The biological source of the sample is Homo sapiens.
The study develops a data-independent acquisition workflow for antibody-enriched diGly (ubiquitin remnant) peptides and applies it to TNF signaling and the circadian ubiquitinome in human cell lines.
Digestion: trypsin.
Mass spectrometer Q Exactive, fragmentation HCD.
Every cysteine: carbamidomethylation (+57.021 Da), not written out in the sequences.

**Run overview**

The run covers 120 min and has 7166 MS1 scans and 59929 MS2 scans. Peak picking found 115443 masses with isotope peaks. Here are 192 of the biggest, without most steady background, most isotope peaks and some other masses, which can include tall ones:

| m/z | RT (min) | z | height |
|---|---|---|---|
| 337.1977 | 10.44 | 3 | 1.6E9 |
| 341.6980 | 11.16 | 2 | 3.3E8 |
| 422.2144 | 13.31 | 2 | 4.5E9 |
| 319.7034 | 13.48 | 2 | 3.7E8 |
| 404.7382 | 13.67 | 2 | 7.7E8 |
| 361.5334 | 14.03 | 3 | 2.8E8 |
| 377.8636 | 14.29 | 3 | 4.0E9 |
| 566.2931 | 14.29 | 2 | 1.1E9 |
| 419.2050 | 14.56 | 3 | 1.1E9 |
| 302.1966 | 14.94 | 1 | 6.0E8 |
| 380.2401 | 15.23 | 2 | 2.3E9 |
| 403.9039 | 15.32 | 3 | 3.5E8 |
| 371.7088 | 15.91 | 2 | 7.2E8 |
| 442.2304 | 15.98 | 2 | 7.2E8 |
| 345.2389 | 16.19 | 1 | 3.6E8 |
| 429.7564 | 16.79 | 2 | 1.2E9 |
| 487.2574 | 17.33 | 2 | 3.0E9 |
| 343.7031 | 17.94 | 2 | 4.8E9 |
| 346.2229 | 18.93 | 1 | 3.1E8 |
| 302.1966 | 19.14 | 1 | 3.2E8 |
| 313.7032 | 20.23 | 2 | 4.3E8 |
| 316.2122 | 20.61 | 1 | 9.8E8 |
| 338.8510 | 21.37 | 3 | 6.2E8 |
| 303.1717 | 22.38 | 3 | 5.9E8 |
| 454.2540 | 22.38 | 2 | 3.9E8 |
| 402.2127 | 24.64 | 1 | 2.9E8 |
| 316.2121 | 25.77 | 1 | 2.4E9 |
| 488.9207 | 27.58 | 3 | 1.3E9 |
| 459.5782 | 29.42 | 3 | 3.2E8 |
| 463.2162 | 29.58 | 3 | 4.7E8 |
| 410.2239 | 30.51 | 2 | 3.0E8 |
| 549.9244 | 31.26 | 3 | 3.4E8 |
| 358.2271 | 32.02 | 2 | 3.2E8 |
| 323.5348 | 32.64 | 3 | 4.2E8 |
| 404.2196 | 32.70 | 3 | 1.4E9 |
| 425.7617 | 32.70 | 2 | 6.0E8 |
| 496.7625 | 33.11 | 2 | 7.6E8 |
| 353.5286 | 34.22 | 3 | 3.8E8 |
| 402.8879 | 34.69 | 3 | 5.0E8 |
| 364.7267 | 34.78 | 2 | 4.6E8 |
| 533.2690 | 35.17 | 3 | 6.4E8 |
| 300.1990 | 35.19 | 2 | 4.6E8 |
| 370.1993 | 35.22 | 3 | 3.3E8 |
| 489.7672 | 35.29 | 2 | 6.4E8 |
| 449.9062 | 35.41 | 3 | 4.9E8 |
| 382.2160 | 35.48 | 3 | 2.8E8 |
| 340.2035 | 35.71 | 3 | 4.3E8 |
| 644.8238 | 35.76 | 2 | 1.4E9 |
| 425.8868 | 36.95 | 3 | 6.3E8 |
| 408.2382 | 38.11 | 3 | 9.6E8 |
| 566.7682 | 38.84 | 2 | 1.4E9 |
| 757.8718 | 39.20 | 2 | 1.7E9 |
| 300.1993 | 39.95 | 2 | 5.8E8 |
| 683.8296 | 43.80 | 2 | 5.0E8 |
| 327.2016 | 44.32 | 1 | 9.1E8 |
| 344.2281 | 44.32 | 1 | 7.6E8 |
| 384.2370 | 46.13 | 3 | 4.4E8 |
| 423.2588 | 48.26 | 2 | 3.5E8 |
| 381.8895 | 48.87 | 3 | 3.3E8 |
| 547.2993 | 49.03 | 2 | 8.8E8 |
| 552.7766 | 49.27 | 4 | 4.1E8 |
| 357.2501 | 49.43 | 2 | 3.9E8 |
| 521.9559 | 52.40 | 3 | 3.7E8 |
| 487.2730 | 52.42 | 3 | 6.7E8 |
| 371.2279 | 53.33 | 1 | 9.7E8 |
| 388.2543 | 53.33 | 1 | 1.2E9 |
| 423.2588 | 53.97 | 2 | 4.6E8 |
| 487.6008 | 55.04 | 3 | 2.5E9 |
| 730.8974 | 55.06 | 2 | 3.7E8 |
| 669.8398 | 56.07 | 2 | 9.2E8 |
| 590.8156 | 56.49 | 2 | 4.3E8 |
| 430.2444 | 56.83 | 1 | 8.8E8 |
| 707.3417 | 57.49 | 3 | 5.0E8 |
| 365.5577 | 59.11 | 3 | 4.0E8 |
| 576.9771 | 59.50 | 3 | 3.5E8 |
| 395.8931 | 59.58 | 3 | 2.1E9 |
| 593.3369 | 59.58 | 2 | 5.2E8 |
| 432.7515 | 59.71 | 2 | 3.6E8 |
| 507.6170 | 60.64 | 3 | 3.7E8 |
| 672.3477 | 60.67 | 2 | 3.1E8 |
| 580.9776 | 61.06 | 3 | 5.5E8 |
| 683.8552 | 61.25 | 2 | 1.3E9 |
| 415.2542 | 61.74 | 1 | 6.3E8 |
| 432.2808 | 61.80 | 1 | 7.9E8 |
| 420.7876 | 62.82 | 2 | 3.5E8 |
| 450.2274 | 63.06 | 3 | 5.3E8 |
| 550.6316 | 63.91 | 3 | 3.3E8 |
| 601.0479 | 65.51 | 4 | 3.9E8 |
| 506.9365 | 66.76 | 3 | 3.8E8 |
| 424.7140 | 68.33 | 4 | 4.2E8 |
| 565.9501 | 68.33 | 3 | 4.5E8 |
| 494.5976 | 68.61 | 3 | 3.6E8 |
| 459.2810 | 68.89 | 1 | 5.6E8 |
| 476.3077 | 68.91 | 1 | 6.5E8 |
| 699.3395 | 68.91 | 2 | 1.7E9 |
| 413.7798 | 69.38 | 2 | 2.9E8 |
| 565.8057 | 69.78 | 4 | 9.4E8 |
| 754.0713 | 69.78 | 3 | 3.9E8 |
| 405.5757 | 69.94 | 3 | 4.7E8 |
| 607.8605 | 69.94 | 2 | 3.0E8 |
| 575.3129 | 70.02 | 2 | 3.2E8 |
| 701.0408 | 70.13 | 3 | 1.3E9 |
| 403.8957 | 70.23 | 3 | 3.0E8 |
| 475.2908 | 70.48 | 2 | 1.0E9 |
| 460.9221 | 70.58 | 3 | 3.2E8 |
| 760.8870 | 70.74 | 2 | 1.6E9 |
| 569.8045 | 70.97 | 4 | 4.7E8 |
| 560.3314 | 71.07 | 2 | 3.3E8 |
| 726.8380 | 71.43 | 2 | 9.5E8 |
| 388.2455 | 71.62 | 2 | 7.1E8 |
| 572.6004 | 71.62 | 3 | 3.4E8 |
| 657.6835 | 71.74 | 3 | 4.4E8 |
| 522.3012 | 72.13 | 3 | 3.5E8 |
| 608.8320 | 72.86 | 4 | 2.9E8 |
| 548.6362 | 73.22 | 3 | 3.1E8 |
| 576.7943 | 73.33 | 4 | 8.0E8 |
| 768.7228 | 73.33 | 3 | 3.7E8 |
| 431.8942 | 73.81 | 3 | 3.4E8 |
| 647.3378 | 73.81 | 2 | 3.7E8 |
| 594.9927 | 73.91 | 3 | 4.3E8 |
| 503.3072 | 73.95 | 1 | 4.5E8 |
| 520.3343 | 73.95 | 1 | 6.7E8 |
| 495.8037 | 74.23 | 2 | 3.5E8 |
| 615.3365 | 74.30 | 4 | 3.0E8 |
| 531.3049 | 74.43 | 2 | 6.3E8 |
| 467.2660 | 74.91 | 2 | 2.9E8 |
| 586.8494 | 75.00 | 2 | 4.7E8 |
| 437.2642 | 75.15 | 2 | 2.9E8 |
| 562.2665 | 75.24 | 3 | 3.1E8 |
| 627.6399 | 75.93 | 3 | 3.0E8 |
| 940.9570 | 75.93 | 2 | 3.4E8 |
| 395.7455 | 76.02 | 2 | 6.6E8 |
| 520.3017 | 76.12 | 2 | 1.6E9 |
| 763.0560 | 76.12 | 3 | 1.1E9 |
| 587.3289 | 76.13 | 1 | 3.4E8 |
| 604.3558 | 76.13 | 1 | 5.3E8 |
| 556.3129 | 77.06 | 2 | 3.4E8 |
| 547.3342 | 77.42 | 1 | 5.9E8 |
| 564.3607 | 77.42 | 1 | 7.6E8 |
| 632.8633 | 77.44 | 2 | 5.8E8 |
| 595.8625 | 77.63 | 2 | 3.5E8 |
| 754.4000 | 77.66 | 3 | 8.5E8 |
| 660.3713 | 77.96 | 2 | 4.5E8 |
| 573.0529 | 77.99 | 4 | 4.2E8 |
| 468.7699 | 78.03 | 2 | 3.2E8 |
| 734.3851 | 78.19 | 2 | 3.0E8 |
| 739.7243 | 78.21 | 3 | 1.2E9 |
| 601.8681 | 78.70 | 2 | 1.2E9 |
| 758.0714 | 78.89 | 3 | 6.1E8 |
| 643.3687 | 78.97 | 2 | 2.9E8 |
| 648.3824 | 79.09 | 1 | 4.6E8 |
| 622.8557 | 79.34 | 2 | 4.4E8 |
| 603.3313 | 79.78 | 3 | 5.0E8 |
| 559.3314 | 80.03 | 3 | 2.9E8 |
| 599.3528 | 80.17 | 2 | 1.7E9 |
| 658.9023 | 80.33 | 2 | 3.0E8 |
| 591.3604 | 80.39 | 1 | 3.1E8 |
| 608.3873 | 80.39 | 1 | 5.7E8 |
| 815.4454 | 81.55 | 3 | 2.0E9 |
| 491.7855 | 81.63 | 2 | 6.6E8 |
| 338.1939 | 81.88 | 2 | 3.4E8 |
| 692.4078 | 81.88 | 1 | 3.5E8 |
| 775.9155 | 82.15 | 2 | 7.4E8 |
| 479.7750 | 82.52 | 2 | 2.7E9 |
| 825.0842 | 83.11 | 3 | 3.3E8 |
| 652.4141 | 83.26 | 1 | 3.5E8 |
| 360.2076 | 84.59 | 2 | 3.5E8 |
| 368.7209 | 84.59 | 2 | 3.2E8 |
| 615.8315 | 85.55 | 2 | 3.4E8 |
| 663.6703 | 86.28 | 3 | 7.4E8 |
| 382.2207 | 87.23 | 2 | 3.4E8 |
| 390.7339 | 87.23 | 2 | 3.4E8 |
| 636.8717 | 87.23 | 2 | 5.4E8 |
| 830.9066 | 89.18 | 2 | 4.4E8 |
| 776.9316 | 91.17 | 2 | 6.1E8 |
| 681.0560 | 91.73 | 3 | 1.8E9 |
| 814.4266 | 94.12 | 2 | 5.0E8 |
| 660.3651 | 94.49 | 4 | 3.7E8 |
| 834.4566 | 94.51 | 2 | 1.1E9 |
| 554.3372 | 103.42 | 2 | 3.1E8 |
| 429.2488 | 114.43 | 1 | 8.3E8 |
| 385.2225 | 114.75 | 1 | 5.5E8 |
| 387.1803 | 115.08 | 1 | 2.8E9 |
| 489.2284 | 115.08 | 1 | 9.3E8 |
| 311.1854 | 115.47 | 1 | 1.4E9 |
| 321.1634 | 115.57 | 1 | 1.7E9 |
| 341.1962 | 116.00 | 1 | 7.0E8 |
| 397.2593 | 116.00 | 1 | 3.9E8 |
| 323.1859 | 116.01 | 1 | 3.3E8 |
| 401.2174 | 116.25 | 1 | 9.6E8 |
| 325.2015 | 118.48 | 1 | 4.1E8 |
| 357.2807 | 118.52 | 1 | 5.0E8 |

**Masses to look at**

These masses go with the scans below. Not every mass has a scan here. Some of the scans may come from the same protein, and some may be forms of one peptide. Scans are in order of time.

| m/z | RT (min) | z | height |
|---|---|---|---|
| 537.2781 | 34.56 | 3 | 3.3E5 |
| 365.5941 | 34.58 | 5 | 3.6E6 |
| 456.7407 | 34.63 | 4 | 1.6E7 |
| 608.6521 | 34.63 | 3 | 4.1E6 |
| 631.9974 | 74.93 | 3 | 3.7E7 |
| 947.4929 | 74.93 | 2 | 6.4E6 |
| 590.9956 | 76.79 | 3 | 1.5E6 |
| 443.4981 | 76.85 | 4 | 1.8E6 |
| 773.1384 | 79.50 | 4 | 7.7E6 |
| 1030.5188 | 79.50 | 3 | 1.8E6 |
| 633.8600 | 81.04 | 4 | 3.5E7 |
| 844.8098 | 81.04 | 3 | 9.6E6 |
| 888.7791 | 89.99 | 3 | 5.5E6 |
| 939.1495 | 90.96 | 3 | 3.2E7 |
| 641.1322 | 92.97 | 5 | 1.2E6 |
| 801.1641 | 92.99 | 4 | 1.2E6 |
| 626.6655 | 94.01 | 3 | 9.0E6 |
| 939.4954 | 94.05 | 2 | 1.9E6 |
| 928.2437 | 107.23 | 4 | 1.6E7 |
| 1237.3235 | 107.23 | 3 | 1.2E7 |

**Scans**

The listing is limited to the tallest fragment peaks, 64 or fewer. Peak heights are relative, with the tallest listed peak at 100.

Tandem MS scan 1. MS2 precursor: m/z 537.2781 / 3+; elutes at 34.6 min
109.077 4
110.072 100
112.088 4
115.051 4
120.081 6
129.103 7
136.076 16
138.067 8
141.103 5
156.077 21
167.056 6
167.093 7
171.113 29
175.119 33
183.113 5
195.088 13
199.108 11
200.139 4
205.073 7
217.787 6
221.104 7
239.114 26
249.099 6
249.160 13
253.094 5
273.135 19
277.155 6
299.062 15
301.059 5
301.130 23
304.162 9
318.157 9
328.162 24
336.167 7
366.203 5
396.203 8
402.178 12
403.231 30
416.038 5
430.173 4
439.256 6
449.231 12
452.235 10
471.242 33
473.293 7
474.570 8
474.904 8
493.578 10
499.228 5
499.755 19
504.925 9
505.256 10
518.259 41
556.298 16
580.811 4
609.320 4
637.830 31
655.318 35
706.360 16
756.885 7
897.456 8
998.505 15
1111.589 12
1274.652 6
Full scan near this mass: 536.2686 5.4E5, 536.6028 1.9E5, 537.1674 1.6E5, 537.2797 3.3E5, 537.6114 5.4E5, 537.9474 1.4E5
Explained peaks: y1 +R 175.119; y2 +E 304.162; y3 +V 403.231; y4 +D 518.259; y5 +H 655.318; y5²⁺ 328.162; y6 +K(+114.04) 897.456; y6²⁺ 449.231; y7 +T 998.505; y7²⁺ 499.755; y8 +L 1111.589; y8²⁺ 556.298; y9 +Y 1274.652; y9²⁺ 637.830; y10²⁺ +H 706.360; y10³⁺ 471.242; y11²⁺ +T 756.885; y11³⁺ 504.925; b2 +PT 199.108; b3 +H 336.167; b4 +Y 499.228; b3-H2O 318.157; a2 171.113; internal-TH-H2O 221.104; internal-TH 239.114; internal-YL-CO 249.160; internal-HD 253.094; internal-HY-CO 273.135; internal-YL 277.155; internal-HY 301.130; internal-THY 402.178; imm(H) 110.072; imm(R-NH3) 112.088; imm(Y) 136.076; y11³⁺ isotope 505.256
Best match: PTHYLTK(+114.04)HDVER
Conf.: 0.90
Source protein: Dolichyl-diphosphooligosaccharide--protein glycosyltransferase subunit 2 (RPN2, P04844)

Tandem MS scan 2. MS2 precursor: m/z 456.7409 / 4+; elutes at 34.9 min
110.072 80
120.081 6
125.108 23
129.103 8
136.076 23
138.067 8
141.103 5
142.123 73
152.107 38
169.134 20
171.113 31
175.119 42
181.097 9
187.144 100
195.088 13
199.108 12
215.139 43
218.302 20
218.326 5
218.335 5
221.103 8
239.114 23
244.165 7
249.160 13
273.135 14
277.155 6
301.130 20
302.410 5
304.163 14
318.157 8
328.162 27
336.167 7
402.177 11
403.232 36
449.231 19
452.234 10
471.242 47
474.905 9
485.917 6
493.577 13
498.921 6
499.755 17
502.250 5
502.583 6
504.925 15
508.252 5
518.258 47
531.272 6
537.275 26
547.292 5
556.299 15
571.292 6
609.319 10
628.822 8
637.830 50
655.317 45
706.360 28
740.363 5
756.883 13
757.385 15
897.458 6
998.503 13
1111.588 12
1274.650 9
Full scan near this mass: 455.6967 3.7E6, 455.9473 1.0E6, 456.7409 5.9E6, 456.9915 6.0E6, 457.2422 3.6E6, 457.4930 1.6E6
Relative to scan 1, this peptide measures about 214.12 Da heavier. Shared peaks include that scan's y8, y8²⁺, y9, y9²⁺, y10²⁺, y10³⁺, y11²⁺ and y11³⁺.
Explained peaks: y1 +R 175.119; y2 +E 304.163; y3 +V 403.232; y4 +D 518.258; y5 +H 655.317; y5²⁺ 328.162; y6 +K(+114.04) 897.458; y6²⁺ 449.231; y7 +T 998.503; y7²⁺ 499.755; y8 +L 1111.588; y8²⁺ 556.299; y9 +Y 1274.650; y9²⁺ 637.830; y10²⁺ +H 706.360; y10³⁺ 471.242; y11²⁺ +T 756.883; y11³⁺ 504.925; y12³⁺ +P 537.275; b2 +LT 215.139; y8-H2O²⁺ 547.292; y9-H2O²⁺ 628.822; a2 187.144; parent-H2O⁴⁺ 452.234; internal-TP-CO 171.113; internal-TP-H2O 181.097; internal-TP 199.108; internal-TH-H2O 221.103; internal-TH 239.114; internal-YL-CO 249.160; internal-HY-CO 273.135; internal-YL 277.155; internal-HY 301.130; internal-PTH-H2O 318.157; internal-PTH 336.167; internal-THY 402.177; imm(H) 110.072; imm(Y) 136.076; y11²⁺ isotope 757.385
Best match: LTPTHYLTK(+114.04)HDVER
Conf.: 0.99
Source protein: Dolichyl-diphosphooligosaccharide--protein glycosyltransferase subunit 2 (RPN2, P04844)

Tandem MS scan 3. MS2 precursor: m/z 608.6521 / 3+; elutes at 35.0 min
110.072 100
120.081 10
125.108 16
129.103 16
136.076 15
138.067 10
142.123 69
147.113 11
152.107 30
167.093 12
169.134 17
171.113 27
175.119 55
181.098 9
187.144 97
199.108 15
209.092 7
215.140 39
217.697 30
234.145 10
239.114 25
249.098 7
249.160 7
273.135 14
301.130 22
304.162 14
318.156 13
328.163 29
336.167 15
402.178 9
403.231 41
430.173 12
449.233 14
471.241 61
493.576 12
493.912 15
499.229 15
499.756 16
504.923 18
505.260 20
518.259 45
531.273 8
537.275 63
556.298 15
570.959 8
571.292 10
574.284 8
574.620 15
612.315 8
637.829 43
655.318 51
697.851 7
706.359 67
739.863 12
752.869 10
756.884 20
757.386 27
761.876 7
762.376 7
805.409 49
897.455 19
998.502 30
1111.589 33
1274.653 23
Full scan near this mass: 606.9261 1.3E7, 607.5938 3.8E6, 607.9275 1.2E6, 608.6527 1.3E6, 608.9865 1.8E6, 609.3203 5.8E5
The same neutral mass as scan 2, in a different charge state and at about the same time. The peaks in common include scan 2's y8, y8²⁺, y9, y9²⁺, y10²⁺, y11²⁺, y11³⁺ and y12³⁺.
Explained peaks: y1 +R 175.119; y2 +E 304.162; y3 +V 403.231; y4 +D 518.259; y5 +H 655.318; y5²⁺ 328.163; y6 +K(+114.04) 897.455; y6²⁺ 449.233; y7 +T 998.502; y7²⁺ 499.756; y8 +L 1111.589; y8²⁺ 556.298; y9 +Y 1274.653; y9²⁺ 637.829; y10²⁺ +H 706.359; y11²⁺ +T 756.884; y11³⁺ 504.923; y12²⁺ +P 805.409; y12³⁺ 537.275; y13³⁺ +T 570.959; b2 +LT 215.140; y10-NH3²⁺ 697.851; a2 187.144; internal-TP-CO 171.113; internal-TP-H2O 181.098; internal-TP 199.108; internal-TH 239.114; internal-HY-CO 273.135; internal-HY 301.130; internal-PTH-H2O 318.156; internal-PTH 336.167; internal-THY 402.178; internal-PTHY 499.229; internal-PTHYL 612.315; imm(H) 110.072; imm(Y) 136.076; y11³⁺ isotope 505.260; y13³⁺ isotope 571.292; y11²⁺ isotope 757.386
Best match: LTPTHYLTK(+114.04)HDVER
Conf.: 0.99
Source protein: Dolichyl-diphosphooligosaccharide--protein glycosyltransferase subunit 2 (RPN2, P04844)

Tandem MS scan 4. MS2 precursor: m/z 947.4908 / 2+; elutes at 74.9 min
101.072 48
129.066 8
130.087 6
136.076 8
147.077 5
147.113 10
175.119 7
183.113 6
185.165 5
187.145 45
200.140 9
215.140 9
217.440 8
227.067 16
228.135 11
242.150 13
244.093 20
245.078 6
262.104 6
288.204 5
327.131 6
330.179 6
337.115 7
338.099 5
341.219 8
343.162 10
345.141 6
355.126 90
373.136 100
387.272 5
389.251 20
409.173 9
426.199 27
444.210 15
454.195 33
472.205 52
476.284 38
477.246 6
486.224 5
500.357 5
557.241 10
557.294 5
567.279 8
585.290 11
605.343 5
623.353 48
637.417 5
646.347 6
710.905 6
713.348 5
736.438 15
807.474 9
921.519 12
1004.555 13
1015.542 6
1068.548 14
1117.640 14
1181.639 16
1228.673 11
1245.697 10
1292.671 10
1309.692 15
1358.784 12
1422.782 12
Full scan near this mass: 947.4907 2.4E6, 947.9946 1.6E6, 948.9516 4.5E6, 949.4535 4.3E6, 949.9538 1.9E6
Explained peaks: y1 +K 147.113; y2 +K(+114.04) 389.251; y3 +S 476.284; y4 +F 623.353; y5 +I 736.438; y6 +A 807.474; y7 +N 921.519; y8 +M(+15.99) 1068.548; y9 +L 1181.639; y10 +Q 1309.692; y11 +I 1422.782; b2 +ED 245.078; b3 +Q 373.136; b4 +V 472.205; b5 +I 585.290; b6 +Q 713.348; y1-NH3 130.087; y4-H2O 605.343; y8-CH4SO 1004.555; y9-CH4SO 1117.640; y10-CH4SO 1245.697; y10-NH3 1292.671; y10-H2O²⁺ 646.347; y11-CH4SO 1358.784; b2-H2O 227.067; b3-H2O 355.126; b4-H2O 454.195; b5-H2O 567.279; a3 345.141; a4 444.210; a5 557.294; internal-QV-CO 200.140; internal-QV 228.135; internal-IQ 242.150; internal-DQ 244.093; internal-SK(+114.04) 330.179; internal-QVI 341.219; internal-DQV 343.162; internal-FSK(+114.04) 477.246; imm(Q) 101.072
Best match: EDQVIQLM(+15.99)NAIFSK(+114.04)K
Conf.: 0.99
Source protein: Dolichyl-diphosphooligosaccharide--protein glycosyltransferase subunit 2 (RPN2, P04844)

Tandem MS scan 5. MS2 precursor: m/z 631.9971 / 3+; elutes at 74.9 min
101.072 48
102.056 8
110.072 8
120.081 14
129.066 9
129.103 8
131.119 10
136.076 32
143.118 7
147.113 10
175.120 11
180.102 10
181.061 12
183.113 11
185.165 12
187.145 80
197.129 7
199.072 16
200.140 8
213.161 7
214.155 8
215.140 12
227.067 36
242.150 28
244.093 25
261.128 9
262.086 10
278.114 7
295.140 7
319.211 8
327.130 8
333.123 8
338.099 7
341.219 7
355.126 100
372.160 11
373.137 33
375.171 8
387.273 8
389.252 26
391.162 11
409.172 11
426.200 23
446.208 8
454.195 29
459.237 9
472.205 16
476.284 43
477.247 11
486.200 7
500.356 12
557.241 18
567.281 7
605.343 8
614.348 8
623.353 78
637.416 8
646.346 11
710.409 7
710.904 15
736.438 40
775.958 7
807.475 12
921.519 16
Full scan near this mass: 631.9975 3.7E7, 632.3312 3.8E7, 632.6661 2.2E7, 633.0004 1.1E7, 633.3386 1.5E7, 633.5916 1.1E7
Same neutral mass as scan 4, in a different charge state and at about the same time. The peaks in common include that scan's b4, y1, y2, y3, y4, y5, y6 and y7.
Explained peaks: y1 +K 147.113; y2 +K(+114.04) 389.252; y3 +S 476.284; y4 +F 623.353; y5 +I 736.438; y6 +A 807.475; y7 +N 921.519; b3 +EDQ 373.137; b4 +V 472.205; y1-H2O 129.103; y4-H2O 605.343; y10-H2O²⁺ 646.346; b2-H2O 227.067; b3-H2O 355.126; b4-H2O 454.195; b5-H2O 567.281; a1 102.056; internal-VI-CO 185.165; internal-VI 213.161; internal-IQ-CO 214.155; internal-IQ 242.150; internal-DQ 244.093; internal-LM(+15.99) 261.128; internal-M(+15.99)N 262.086; internal-M(+15.99)NA 333.123; internal-QVI 341.219; internal-LM(+15.99)N 375.171; internal-LM(+15.99)NA 446.208; internal-FSK(+114.04)-H2O 459.237; internal-FSK(+114.04) 477.247; imm(Q) 101.072; imm(F) 120.081
Best match: EDQVIQLM(+15.99)NAIFSK(+114.04)K
Conf.: 0.98
Source protein: Dolichyl-diphosphooligosaccharide--protein glycosyltransferase subunit 2 (RPN2, P04844)

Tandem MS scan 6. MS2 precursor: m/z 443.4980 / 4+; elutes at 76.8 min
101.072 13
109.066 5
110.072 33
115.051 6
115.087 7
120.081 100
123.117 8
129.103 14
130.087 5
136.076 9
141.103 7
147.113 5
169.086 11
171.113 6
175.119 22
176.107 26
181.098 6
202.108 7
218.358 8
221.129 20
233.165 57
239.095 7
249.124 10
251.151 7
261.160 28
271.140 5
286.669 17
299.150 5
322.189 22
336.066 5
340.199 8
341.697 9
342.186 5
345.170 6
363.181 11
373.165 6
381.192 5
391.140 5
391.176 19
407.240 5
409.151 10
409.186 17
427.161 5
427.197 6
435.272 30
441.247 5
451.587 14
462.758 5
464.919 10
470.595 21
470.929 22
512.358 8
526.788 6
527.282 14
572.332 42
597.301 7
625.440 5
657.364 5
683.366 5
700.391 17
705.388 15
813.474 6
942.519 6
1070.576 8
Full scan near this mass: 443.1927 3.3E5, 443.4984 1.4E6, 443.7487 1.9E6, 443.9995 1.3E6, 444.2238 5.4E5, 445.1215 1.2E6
Explained peaks: y1 +R 175.119; y2 +F 322.189; y3 +L 435.272; y4 +H 572.332; y4²⁺ 286.669; y5 +Q 700.391; y6 +I 813.474; y6²⁺ 407.240; y7 +E 942.519; y8 +Q 1070.576; y10²⁺ +PK(+114.04) 705.388; y10³⁺ 470.595; b2 +LF 261.160; y5-NH3 683.366; y5-NH3²⁺ 342.186; y7-H2O²⁺ 462.758; y8-H2O²⁺ 526.788; b4-H2O 441.247; a2 233.165; internal-FT-CO 221.129; internal-FT 249.124; internal-HL 251.151; internal-PK(+114.04) 340.199; internal-PK(+114.04)QE 597.301; imm(Q) 101.072; imm(H) 110.072; imm(F) 120.081; y10³⁺ isotope 470.929
Best match: LFTPK(+114.04)QEIQHLFR
Conf.: 0.99
Source protein: Dolichyl-diphosphooligosaccharide--protein glycosyltransferase subunit 2 (RPN2, P04844)

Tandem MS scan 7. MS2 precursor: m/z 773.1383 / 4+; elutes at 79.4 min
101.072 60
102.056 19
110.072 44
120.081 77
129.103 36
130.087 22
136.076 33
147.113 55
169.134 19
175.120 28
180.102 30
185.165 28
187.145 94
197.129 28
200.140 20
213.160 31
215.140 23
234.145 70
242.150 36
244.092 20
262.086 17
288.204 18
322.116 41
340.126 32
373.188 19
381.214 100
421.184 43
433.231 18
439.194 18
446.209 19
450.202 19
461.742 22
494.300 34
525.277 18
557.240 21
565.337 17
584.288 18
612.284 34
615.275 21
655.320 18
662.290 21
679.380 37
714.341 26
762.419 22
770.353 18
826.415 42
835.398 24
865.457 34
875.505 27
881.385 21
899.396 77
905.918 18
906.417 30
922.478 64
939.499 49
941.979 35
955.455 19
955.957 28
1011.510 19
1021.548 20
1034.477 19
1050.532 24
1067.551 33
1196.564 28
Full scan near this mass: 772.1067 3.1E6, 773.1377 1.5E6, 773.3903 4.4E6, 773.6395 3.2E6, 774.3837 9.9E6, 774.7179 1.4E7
Explained peaks: y1 +K 147.113; y2 +S 234.145; y3 +F 381.214; y4 +I 494.300; y5 +A 565.337; y6 +N 679.380; y7 +M(+15.99) 826.415; y8 +L 939.499; y9 +Q 1067.551; b5 612.284; b7 +GT 770.353; b8 +E 899.396; b8²⁺ 450.202; b11 +PSI 1196.564; b15²⁺ 905.918; b16²⁺ +V 955.455; y1-H2O 129.103; y1-NH3 130.087; y7-CH4SO 762.419; y8-CH4SO 875.505; y8-NH3 922.478; y8-NH3²⁺ 461.742; y9-NH3 1050.532; y9-H2O²⁺ 525.277; b2-CH4SO 197.129; b8-CH4SO 835.398; b8-H2O 881.385; a5 584.288; internal-VI-CO 185.165; internal-VI 213.160; internal-IQ 242.150; internal-DQ 244.092; internal-M(+15.99)N 262.086; internal-LM(+15.99)NA 446.209; internal-K(+114.04)EDQ 615.275; imm(Q) 101.072; imm(E) 102.056; imm(H) 110.072; imm(F) 120.081; b15²⁺ isotope 906.417; b16²⁺ isotope 955.957
Best match: LM(+15.99)DHVGTEPSIK(+114.04)EDQVIQLM(+15.99)NAIFSK
Conf.: 0.99
Source protein: Dolichyl-diphosphooligosaccharide--protein glycosyltransferase subunit 2 (RPN2, P04844)

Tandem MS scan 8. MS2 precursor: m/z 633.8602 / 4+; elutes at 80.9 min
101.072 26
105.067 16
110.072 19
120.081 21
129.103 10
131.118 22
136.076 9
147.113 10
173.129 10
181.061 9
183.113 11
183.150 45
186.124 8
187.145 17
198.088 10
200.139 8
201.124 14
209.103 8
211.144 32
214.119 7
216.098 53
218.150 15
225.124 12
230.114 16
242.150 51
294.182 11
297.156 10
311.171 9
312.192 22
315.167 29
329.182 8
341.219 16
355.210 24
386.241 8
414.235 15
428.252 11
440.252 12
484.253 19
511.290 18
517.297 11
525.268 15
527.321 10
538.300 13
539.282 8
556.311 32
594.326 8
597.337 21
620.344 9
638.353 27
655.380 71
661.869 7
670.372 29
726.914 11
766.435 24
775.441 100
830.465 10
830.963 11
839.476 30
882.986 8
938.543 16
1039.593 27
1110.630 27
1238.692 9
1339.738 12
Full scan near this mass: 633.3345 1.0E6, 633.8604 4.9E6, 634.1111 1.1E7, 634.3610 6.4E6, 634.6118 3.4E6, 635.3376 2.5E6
Explained peaks: y1 +K 147.113; y2 +A 218.150; y3 +H 355.210; y4 +E 484.253; y5 +L 597.337; y6 +K(+114.04) 839.476; y7 +V 938.543; y8 +T 1039.593; y9 +A 1110.630; y10 +Q 1238.692; y11 +T 1339.738; y11²⁺ 670.372; y12²⁺ +L 726.914; y13²⁺ +P 775.441; y13³⁺ 517.297; y15²⁺ +SQ 882.986; b2 +LQ 242.150; b3 +V 341.219; b5 +TN 556.311; b6 +V 655.380; y1-H2O 129.103; y2-H2O 200.139; y2-NH3 201.124; y8-H2O²⁺ 511.290; y13-H2O²⁺ 766.435; y14-H2O²⁺ 830.465; y14-NH3²⁺ 830.963; b2-NH3 225.124; b5-H2O 538.300; b5-NH3 539.282; b6-NH3 638.353; internal-PL-CO 183.150; internal-NV-CO 186.124; internal-TN-H2O 198.088; internal-HA 209.103; internal-PL 211.144; internal-NV 214.119; internal-TN 216.098; internal-TQ 230.114; internal-PLT-H2O 294.182; internal-VTN-H2O 297.156; internal-QVT-H2O 311.171; internal-PLT 312.192; internal-VTN 315.167; internal-QVT 329.182; internal-VTNV 414.235; internal-TNVL 428.252; internal-QPLT 440.252; imm(Q) 101.072; imm(H) 110.072
Best match: LQVTNVLSQPLTQATVK(+114.04)LEHAK
Conf.: 0.99
Source protein: Dolichyl-diphosphooligosaccharide--protein glycosyltransferase subunit 2 (RPN2, P04844)

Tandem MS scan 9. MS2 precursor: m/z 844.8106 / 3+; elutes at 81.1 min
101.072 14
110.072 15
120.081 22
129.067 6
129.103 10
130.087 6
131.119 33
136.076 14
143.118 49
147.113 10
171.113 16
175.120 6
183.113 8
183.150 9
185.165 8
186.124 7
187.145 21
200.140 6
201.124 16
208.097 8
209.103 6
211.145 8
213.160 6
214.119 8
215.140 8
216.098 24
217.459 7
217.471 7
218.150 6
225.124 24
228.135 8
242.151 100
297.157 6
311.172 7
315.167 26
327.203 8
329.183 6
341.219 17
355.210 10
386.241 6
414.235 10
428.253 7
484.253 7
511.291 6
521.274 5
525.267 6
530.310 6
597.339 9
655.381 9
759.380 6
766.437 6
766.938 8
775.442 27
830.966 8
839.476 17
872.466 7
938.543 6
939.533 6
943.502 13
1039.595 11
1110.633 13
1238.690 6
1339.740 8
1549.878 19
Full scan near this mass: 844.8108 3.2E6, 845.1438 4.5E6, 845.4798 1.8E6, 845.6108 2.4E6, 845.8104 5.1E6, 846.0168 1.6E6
Same neutral mass as scan 8, at another charge and at about the same time. Shared peaks include scan 8's y5, y6, y7, y8, y9, y10, y11 and y13²⁺.
Explained peaks: y1 +K 147.113; y2 +A 218.150; y3 +H 355.210; y4 +E 484.253; y5 +L 597.339; y6 +K(+114.04) 839.476; y7 +V 938.543; y8 +T 1039.595; y9 +A 1110.633; y10 +Q 1238.690; y11 +T 1339.740; y13 +PL 1549.878; y13²⁺ 775.442; y16²⁺ +LSQ 939.533; b2 +LQ 242.151; b3 +V 341.219; b6 +TNV 655.381; y1-H2O 129.103; y1-NH3 130.087; y2-H2O 200.140; y2-NH3 201.124; y8-H2O²⁺ 511.291; y13-H2O²⁺ 766.437; b2-NH3 225.124; internal-PL-CO 183.150; internal-VL-CO 185.165; internal-NV-CO 186.124; internal-LT-CO 187.145; internal-HA 209.103; internal-PL 211.145; internal-VL 213.160; internal-NV 214.119; internal-LT 215.140; internal-TN 216.098; internal-QV 228.135; internal-VTN-H2O 297.157; internal-QVT-H2O 311.172; internal-VTN 315.167; internal-NVL 327.203; internal-QVT 329.183; internal-VTNV 414.235; internal-TNVL 428.253; imm(Q) 101.072; imm(H) 110.072; y13-H2O²⁺ isotope 766.938
Best match: LQVTNVLSQPLTQATVK(+114.04)LEHAK
Conf.: 0.99
Source protein: Dolichyl-diphosphooligosaccharide--protein glycosyltransferase subunit 2 (RPN2, P04844)

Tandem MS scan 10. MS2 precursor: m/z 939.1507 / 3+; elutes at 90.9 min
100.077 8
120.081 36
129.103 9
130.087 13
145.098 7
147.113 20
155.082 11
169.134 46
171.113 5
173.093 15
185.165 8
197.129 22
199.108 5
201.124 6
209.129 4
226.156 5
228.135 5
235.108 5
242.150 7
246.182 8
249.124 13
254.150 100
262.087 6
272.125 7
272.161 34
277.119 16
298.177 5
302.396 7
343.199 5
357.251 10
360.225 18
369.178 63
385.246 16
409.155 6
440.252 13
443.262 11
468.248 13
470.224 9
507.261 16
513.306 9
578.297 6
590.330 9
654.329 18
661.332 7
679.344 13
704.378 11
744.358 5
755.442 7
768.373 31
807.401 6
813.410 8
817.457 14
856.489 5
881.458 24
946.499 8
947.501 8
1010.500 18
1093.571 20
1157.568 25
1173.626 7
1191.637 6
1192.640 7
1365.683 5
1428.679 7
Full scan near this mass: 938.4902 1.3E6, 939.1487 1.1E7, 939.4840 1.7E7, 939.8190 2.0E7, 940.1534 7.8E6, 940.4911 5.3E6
Explained peaks: y1 +K 147.113; y2 +V 246.182; y3 +N 360.225; y4 +M(+15.99) 507.261; y5 +F 654.329; y6 +N 768.373; y7 +L 881.458; y8 +E 1010.500; y9 +F 1157.568; y12 +GDV 1428.679; b2 +AT 173.093; b3 +V 272.161; b4 +L 385.246; b5 +Q 513.306; b6 +K(+114.04) 755.442; b7 +T 856.489; b10 +SFT 1191.637; y1-H2O 129.103; y1-NH3 130.087; y3-NH3 343.199; y4-CH4SO 443.262; y5-CH4SO 590.330; y6-CH4SO 704.378; y7-CH4SO 817.457; y8-CH4SO 946.499; y9-CH4SO 1093.571; y10-CH4SO 1192.640; b2-H2O 155.082; b3-H2O 254.150; b10-H2O 1173.626; a2 145.098; a4 357.251; internal-PV-CO 169.134; internal-TP-CO 171.113; internal-PV 197.129; internal-TP 199.108; internal-TV 201.124; internal-LN 228.135; internal-SF 235.108; internal-LQ 242.150; internal-FT 249.124; internal-M(+15.99)N 262.087; internal-VGD 272.125; internal-FE 277.119; internal-TPV 298.177; internal-PVGD 369.178; internal-NFM(+15.99) 409.155; internal-PVGDV 468.248; internal-K(+114.04)TSF 578.297; imm(F) 120.081; y8-CH4SO isotope 947.501
Best match: ATVLQK(+114.04)TSFTPVGDVFELNFM(+15.99)NVK
Conf.: 0.99
Source protein: Dolichyl-diphosphooligosaccharide--protein glycosyltransferase subunit 2 (RPN2, P04844)

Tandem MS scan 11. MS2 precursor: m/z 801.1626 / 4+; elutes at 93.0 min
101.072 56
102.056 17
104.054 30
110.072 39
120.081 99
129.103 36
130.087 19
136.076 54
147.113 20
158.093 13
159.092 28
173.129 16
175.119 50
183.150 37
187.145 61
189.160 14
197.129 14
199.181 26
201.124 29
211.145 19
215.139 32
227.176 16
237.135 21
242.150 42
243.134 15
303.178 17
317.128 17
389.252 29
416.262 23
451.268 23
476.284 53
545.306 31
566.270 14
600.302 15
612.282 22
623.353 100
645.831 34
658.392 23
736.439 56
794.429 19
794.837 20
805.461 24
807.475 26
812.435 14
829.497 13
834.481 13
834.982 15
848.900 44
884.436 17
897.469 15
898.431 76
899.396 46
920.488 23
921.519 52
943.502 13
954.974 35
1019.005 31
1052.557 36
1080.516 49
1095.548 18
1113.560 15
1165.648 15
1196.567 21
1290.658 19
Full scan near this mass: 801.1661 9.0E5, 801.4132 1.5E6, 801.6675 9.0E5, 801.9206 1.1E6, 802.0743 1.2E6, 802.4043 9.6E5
Against scan 7, this peptide measures about 112.10 Da heavier. Shared peaks include that scan's b5, b8, b11 and y1.
Explained peaks: y1 +K 147.113; y2 +K(+114.04) 389.252; y3 +S 476.284; y4 +F 623.353; y5 +I 736.439; y6 +A 807.475; y7 +N 921.519; y8 +M 1052.557; y9 +L 1165.648; y13³⁺ 545.306; b5 612.282; b8 +GTE 899.396; b11 +PSI 1196.567; b15²⁺ 848.900; b15³⁺ 566.270; b16²⁺ +V 898.431; b17²⁺ +I 954.974; b18²⁺ +Q 1019.005; y1-H2O 129.103; y1-NH3 130.087; y4-H2O²⁺ 303.178; b2-CH4SO 197.129; internal-SI-CO 173.129; internal-SI 201.124; internal-HV 237.135; internal-IQ 242.150; internal-MNA 317.128; imm(Q) 101.072; imm(E) 102.056; imm(M) 104.054; imm(H) 110.072; imm(F) 120.081
Best match: LM(+15.99)DHVGTEPSIKEDQVIQLMNAIFSK(+114.04)K
Conf.: 0.99
Source protein: Dolichyl-diphosphooligosaccharide--protein glycosyltransferase subunit 2 (RPN2, P04844)

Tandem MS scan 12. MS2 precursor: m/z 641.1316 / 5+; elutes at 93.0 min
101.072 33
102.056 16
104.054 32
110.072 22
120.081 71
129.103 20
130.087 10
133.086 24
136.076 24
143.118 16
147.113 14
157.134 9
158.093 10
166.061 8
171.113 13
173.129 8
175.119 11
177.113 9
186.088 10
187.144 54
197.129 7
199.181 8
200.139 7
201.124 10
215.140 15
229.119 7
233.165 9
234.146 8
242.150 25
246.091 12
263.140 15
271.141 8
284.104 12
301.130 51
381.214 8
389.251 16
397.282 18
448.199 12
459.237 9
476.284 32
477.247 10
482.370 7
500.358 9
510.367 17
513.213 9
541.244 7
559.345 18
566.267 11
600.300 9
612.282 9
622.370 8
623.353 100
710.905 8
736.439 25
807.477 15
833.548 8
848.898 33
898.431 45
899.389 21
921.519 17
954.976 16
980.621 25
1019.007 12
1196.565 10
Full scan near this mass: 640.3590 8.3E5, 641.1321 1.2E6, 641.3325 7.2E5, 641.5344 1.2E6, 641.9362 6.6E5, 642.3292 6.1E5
Same neutral mass as scan 11, at another charge and at about the same time. The peaks in common include scan 11's b18²⁺, y1, y2, y3, y4, y5, y6 and y7.
Explained peaks: y1 +K 147.113; y2 +K(+114.04) 389.251; y3 +S 476.284; y4 +F 623.353; y5 +I 736.439; y6 +A 807.477; y7 +N 921.519; b4 513.213; b5 +V 612.282; b8 +GTE 899.389; b11 +PSI 1196.565; b15²⁺ 848.898; b15³⁺ 566.267; b16²⁺ +V 898.431; b17²⁺ +I 954.976; b18²⁺ +Q 1019.007; y1-H2O 129.103; y1-NH3 130.087; b2-CH4SO 197.129; internal-NA-CO 158.093; internal-SI-CO 173.129; internal-NA 186.088; internal-SI 201.124; internal-IQ 242.150; internal-MN 246.091; internal-FSK(+114.04)-H2O 459.237; internal-FSK(+114.04) 477.247; imm(Q) 101.072; imm(E) 102.056; imm(M) 104.054; imm(H) 110.072; imm(F) 120.081
Best match: LM(+15.99)DHVGTEPSIKEDQVIQLMNAIFSK(+114.04)K
Conf.: 0.98
Source protein: Dolichyl-diphosphooligosaccharide--protein glycosyltransferase subunit 2 (RPN2, P04844)

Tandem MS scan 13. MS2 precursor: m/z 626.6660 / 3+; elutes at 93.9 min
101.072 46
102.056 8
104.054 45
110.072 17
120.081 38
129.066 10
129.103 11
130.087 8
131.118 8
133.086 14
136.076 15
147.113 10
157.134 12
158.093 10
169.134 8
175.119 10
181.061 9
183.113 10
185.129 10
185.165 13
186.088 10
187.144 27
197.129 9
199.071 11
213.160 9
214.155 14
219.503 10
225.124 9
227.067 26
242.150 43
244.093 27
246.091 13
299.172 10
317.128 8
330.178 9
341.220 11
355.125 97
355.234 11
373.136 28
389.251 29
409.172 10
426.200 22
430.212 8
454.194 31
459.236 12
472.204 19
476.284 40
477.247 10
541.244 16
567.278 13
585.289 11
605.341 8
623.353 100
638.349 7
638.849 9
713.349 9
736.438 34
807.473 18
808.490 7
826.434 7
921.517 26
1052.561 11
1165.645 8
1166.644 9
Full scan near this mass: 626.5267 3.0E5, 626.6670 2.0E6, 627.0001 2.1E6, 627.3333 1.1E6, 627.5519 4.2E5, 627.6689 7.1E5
Against scan 4, the neutral mass is about 15.99 Da lighter. The peaks in common include that scan's b6, y1, y2, y3, y4, y5, y6 and y7. Moved by the same mass: that scan's y8 to 1052.561, y9 to 1165.645.
Explained peaks: y1 +K 147.113; y2 +K(+114.04) 389.251; y3 +S 476.284; y4 +F 623.353; y5 +I 736.438; y6 +A 807.473; y7 +N 921.517; y8 +M 1052.561; y9 +L 1165.645; b3 +EDQ 373.136; b4 +V 472.204; b5 +I 585.289; b6 +Q 713.349; b7 +L 826.434; y1-H2O 129.103; y1-NH3 130.087; y4-H2O 605.341; y10-H2O²⁺ 638.349; b2-H2O 227.067; b3-H2O 355.125; b4-H2O 454.194; b5-H2O 567.278; a1 102.056; internal-AI-CO 157.134; internal-NA-CO 158.093; internal-AI 185.129; internal-VI-CO 185.165; internal-NA 186.088; internal-VI 213.160; internal-IQ-CO 214.155; internal-IQ 242.150; internal-DQ 244.093; internal-MN 246.091; internal-NAI 299.172; internal-MNA 317.128; internal-SK(+114.04) 330.178; internal-QVI 341.220; internal-IQL 355.234; internal-LMNA 430.212; internal-FSK(+114.04)-H2O 459.236; internal-FSK(+114.04) 477.247; imm(Q) 101.072; imm(M) 104.054; imm(F) 120.081; y10-H2O²⁺ isotope 638.849; y9 isotope 1166.644
Best match: EDQVIQLMNAIFSK(+114.04)K
Conf.: 0.99
Source protein: Dolichyl-diphosphooligosaccharide--protein glycosyltransferase subunit 2 (RPN2, P04844)

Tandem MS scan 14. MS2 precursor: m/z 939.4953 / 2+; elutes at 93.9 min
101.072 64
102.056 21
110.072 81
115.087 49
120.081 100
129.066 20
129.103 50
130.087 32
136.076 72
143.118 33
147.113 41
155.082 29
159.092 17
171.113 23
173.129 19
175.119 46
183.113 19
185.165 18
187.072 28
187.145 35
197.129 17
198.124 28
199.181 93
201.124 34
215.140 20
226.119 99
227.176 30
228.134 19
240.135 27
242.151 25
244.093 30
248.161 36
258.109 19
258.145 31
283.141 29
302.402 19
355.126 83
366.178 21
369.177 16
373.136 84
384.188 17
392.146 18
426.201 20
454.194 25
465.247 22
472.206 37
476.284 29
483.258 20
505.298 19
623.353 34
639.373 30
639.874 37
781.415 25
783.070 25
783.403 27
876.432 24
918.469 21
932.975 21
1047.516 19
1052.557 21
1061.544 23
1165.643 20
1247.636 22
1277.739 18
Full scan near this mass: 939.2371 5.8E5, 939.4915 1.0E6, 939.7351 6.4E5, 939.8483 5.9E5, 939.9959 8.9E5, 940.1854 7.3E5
Same neutral mass as scan 13, in a different charge state and at about the same time. The peaks in common include that scan's b3, b4, y1, y3, y4, y8 and y9.
Explained peaks: y1 +K 147.113; y3 +SK(+114.04) 476.284; y4 +F 623.353; y8 1052.557; y9 +L 1165.643; b3 +EDQ 373.136; b4 +V 472.206; y1-H2O 129.103; y1-NH3 130.087; b3-H2O 355.126; b4-H2O 454.194; a1 102.056; imm(Q) 101.072; imm(F) 120.081
Best match: EDQVIQLMNAIFSK(+114.04)K
Conf.: 0.98
Source protein: Dolichyl-diphosphooligosaccharide--protein glycosyltransferase subunit 2 (RPN2, P04844)

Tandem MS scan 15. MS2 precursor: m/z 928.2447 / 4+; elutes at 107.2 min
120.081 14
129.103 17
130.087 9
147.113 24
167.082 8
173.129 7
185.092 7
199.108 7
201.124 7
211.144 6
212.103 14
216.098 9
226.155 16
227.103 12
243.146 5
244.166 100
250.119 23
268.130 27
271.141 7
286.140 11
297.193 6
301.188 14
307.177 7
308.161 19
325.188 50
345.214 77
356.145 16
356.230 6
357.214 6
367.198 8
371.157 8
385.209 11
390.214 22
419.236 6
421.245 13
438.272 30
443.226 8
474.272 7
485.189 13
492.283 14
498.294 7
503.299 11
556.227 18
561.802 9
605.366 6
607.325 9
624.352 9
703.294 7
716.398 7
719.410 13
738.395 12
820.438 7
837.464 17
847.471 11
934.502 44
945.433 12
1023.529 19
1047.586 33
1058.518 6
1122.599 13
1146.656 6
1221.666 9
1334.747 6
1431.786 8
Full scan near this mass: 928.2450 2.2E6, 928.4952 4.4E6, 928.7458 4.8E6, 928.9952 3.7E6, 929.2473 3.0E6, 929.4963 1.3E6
Explained peaks: y1 +K 147.113; y2 +P 244.166; y3 +T 345.214; y4 +F 492.283; y5 +L 605.366; y6 +N 719.410; y7 +Q 847.471; y8 +S 934.502; y9 +L 1047.586; y10 +V 1146.656; y13 +PST 1431.786; y13²⁺ 716.398; b2 +NP 212.103; b3 +I 325.188; b4 +L 438.272; b5 +W 624.352; b6 +N 738.395; b7 +V 837.464; b9 +AD 1023.529; b10 +V 1122.599; b11 +V 1221.666; b12 +I 1334.747; y1-H2O 129.103; y1-NH3 130.087; y2-H2O 226.155; y4-H2O 474.272; b3-H2O 307.177; b3-NH3 308.161; b4-NH3 421.245; b5-NH3 607.325; b7-NH3 820.438; a3 297.193; internal-PS-H2O 167.082; internal-TV-CO 173.129; internal-PS 185.092; internal-TP 199.108; internal-TV 201.124; internal-PI 211.144; internal-SQ 216.098; internal-PE 227.103; internal-VAD 286.140; internal-PEE 356.145; internal-IK(+114.04) 356.230; internal-VADV 385.209; internal-K(+114.04)F 390.214; internal-LSQN 443.226; internal-PEEE 485.189; internal-PSTVL 498.294; internal-IK(+114.04)F 503.299; internal-PEEEA 556.227; imm(F) 120.081
Best match: NPILWNVADVVIK(+114.04)FPEEEAPSTVLSQNLFTPK
Conf.: 0.99
Source protein: Dolichyl-diphosphooligosaccharide--protein glycosyltransferase subunit 2 (RPN2, P04844)

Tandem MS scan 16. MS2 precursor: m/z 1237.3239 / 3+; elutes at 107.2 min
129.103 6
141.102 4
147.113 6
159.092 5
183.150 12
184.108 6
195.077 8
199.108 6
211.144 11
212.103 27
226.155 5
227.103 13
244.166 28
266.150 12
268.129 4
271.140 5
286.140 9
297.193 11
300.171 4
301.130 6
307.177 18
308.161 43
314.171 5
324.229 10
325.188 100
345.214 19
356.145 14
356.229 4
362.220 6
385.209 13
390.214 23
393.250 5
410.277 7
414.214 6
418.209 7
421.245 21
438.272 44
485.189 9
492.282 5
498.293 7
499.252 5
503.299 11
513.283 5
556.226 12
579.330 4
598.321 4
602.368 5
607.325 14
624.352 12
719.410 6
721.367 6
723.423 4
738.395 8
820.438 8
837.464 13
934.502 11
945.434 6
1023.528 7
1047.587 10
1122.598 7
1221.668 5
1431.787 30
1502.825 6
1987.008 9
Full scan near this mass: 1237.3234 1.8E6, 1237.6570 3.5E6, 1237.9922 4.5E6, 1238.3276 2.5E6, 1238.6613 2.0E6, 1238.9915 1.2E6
The same neutral mass as scan 15, at another charge and at about the same time. The peaks in common include that scan's y1, y2, y3, y4, y6, y8, y9 and y13.
Explained peaks: y1 +K 147.113; y2 +P 244.166; y3 +T 345.214; y4 +F 492.282; y6 +NL 719.410; y8 +SQ 934.502; y9 +L 1047.587; y13 1431.787; y14 +A 1502.825; y18 1987.008; b2 +NP 212.103; b3 +I 325.188; b4 +L 438.272; b5 +W 624.352; b6 +N 738.395; b7 +V 837.464; b9 +AD 1023.528; b10 +V 1122.598; b11 +V 1221.668; y1-H2O 129.103; y2-H2O 226.155; b2-NH3 195.077; b3-H2O 307.177; b3-NH3 308.161; b4-NH3 421.245; b5-NH3 607.325; b6-NH3 721.367; b7-NH3 820.438; a2 184.108; a3 297.193; a4 410.277; internal-PI-CO 183.150; internal-TP 199.108; internal-PI 211.144; internal-PE 227.103; internal-VAD 286.140; internal-LW 300.171; internal-WN 301.130; internal-DVV 314.171; internal-PIL 324.229; internal-PEE 356.145; internal-IK(+114.04) 356.229; internal-K(+114.04)F-CO 362.220; internal-VADV 385.209; internal-K(+114.04)F 390.214; internal-LWN 414.214; internal-PEEE 485.189; internal-PSTVL 498.293; internal-IK(+114.04)F 503.299; internal-LWNV 513.283; internal-PEEEA 556.226; internal-VIK(+114.04)F 602.368; internal-PILWNV 723.423; imm(W) 159.092
Best match: NPILWNVADVVIK(+114.04)FPEEEAPSTVLSQNLFTPK
Conf.: 0.99
Source protein: Dolichyl-diphosphooligosaccharide--protein glycosyltransferase subunit 2 (RPN2, P04844)

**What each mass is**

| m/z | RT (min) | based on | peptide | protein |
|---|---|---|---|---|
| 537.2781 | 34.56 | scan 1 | PTHYLTK(+114.04)HDVER | RPN2 |
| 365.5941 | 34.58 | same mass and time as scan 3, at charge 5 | LTPTHYLTK(+114.04)HDVER | RPN2 |
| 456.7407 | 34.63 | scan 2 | LTPTHYLTK(+114.04)HDVER | RPN2 |
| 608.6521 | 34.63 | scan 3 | LTPTHYLTK(+114.04)HDVER | RPN2 |
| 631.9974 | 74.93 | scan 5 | EDQVIQLM(+15.99)NAIFSK(+114.04)K | RPN2 |
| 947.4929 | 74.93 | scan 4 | EDQVIQLM(+15.99)NAIFSK(+114.04)K | RPN2 |
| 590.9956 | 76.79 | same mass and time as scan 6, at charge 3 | LFTPK(+114.04)QEIQHLFR | RPN2 |
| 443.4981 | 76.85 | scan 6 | LFTPK(+114.04)QEIQHLFR | RPN2 |
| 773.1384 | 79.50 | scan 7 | LM(+15.99)DHVGTEPSIK(+114.04)EDQVIQLM(+15.99)NAIFSK | RPN2 |
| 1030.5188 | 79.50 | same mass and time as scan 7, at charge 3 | LM(+15.99)DHVGTEPSIK(+114.04)EDQVIQLM(+15.99)NAIFSK | RPN2 |
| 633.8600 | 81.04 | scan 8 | LQVTNVLSQPLTQATVK(+114.04)LEHAK | RPN2 |
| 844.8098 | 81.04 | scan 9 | LQVTNVLSQPLTQATVK(+114.04)LEHAK | RPN2 |
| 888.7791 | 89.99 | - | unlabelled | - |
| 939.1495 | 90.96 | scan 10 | ATVLQK(+114.04)TSFTPVGDVFELNFM(+15.99)NVK | RPN2 |
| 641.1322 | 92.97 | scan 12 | LM(+15.99)DHVGTEPSIKEDQVIQLMNAIFSK(+114.04)K | RPN2 |
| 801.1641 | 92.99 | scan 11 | LM(+15.99)DHVGTEPSIKEDQVIQLMNAIFSK(+114.04)K | RPN2 |
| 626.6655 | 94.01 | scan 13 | EDQVIQLMNAIFSK(+114.04)K | RPN2 |
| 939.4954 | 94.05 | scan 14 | EDQVIQLMNAIFSK(+114.04)K | RPN2 |
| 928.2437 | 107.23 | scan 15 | NPILWNVADVVIK(+114.04)FPEEEAPSTVLSQNLFTPK | RPN2 |
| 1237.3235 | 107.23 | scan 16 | NPILWNVADVVIK(+114.04)FPEEEAPSTVLSQNLFTPK | RPN2 |

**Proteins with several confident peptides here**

- Scans 1, 2, 3, 4, 5, 6, 7, 8, 9, 10, 11, 12, 13, 14, 15 and 16: 9 peptides of Dolichyl-diphosphooligosaccharide--protein glycosyltransferase subunit 2 (RPN2, P04844). These scans cover residues 23-36, 218-244, 290-311, 317-340 and 492-531 of its 631 residues.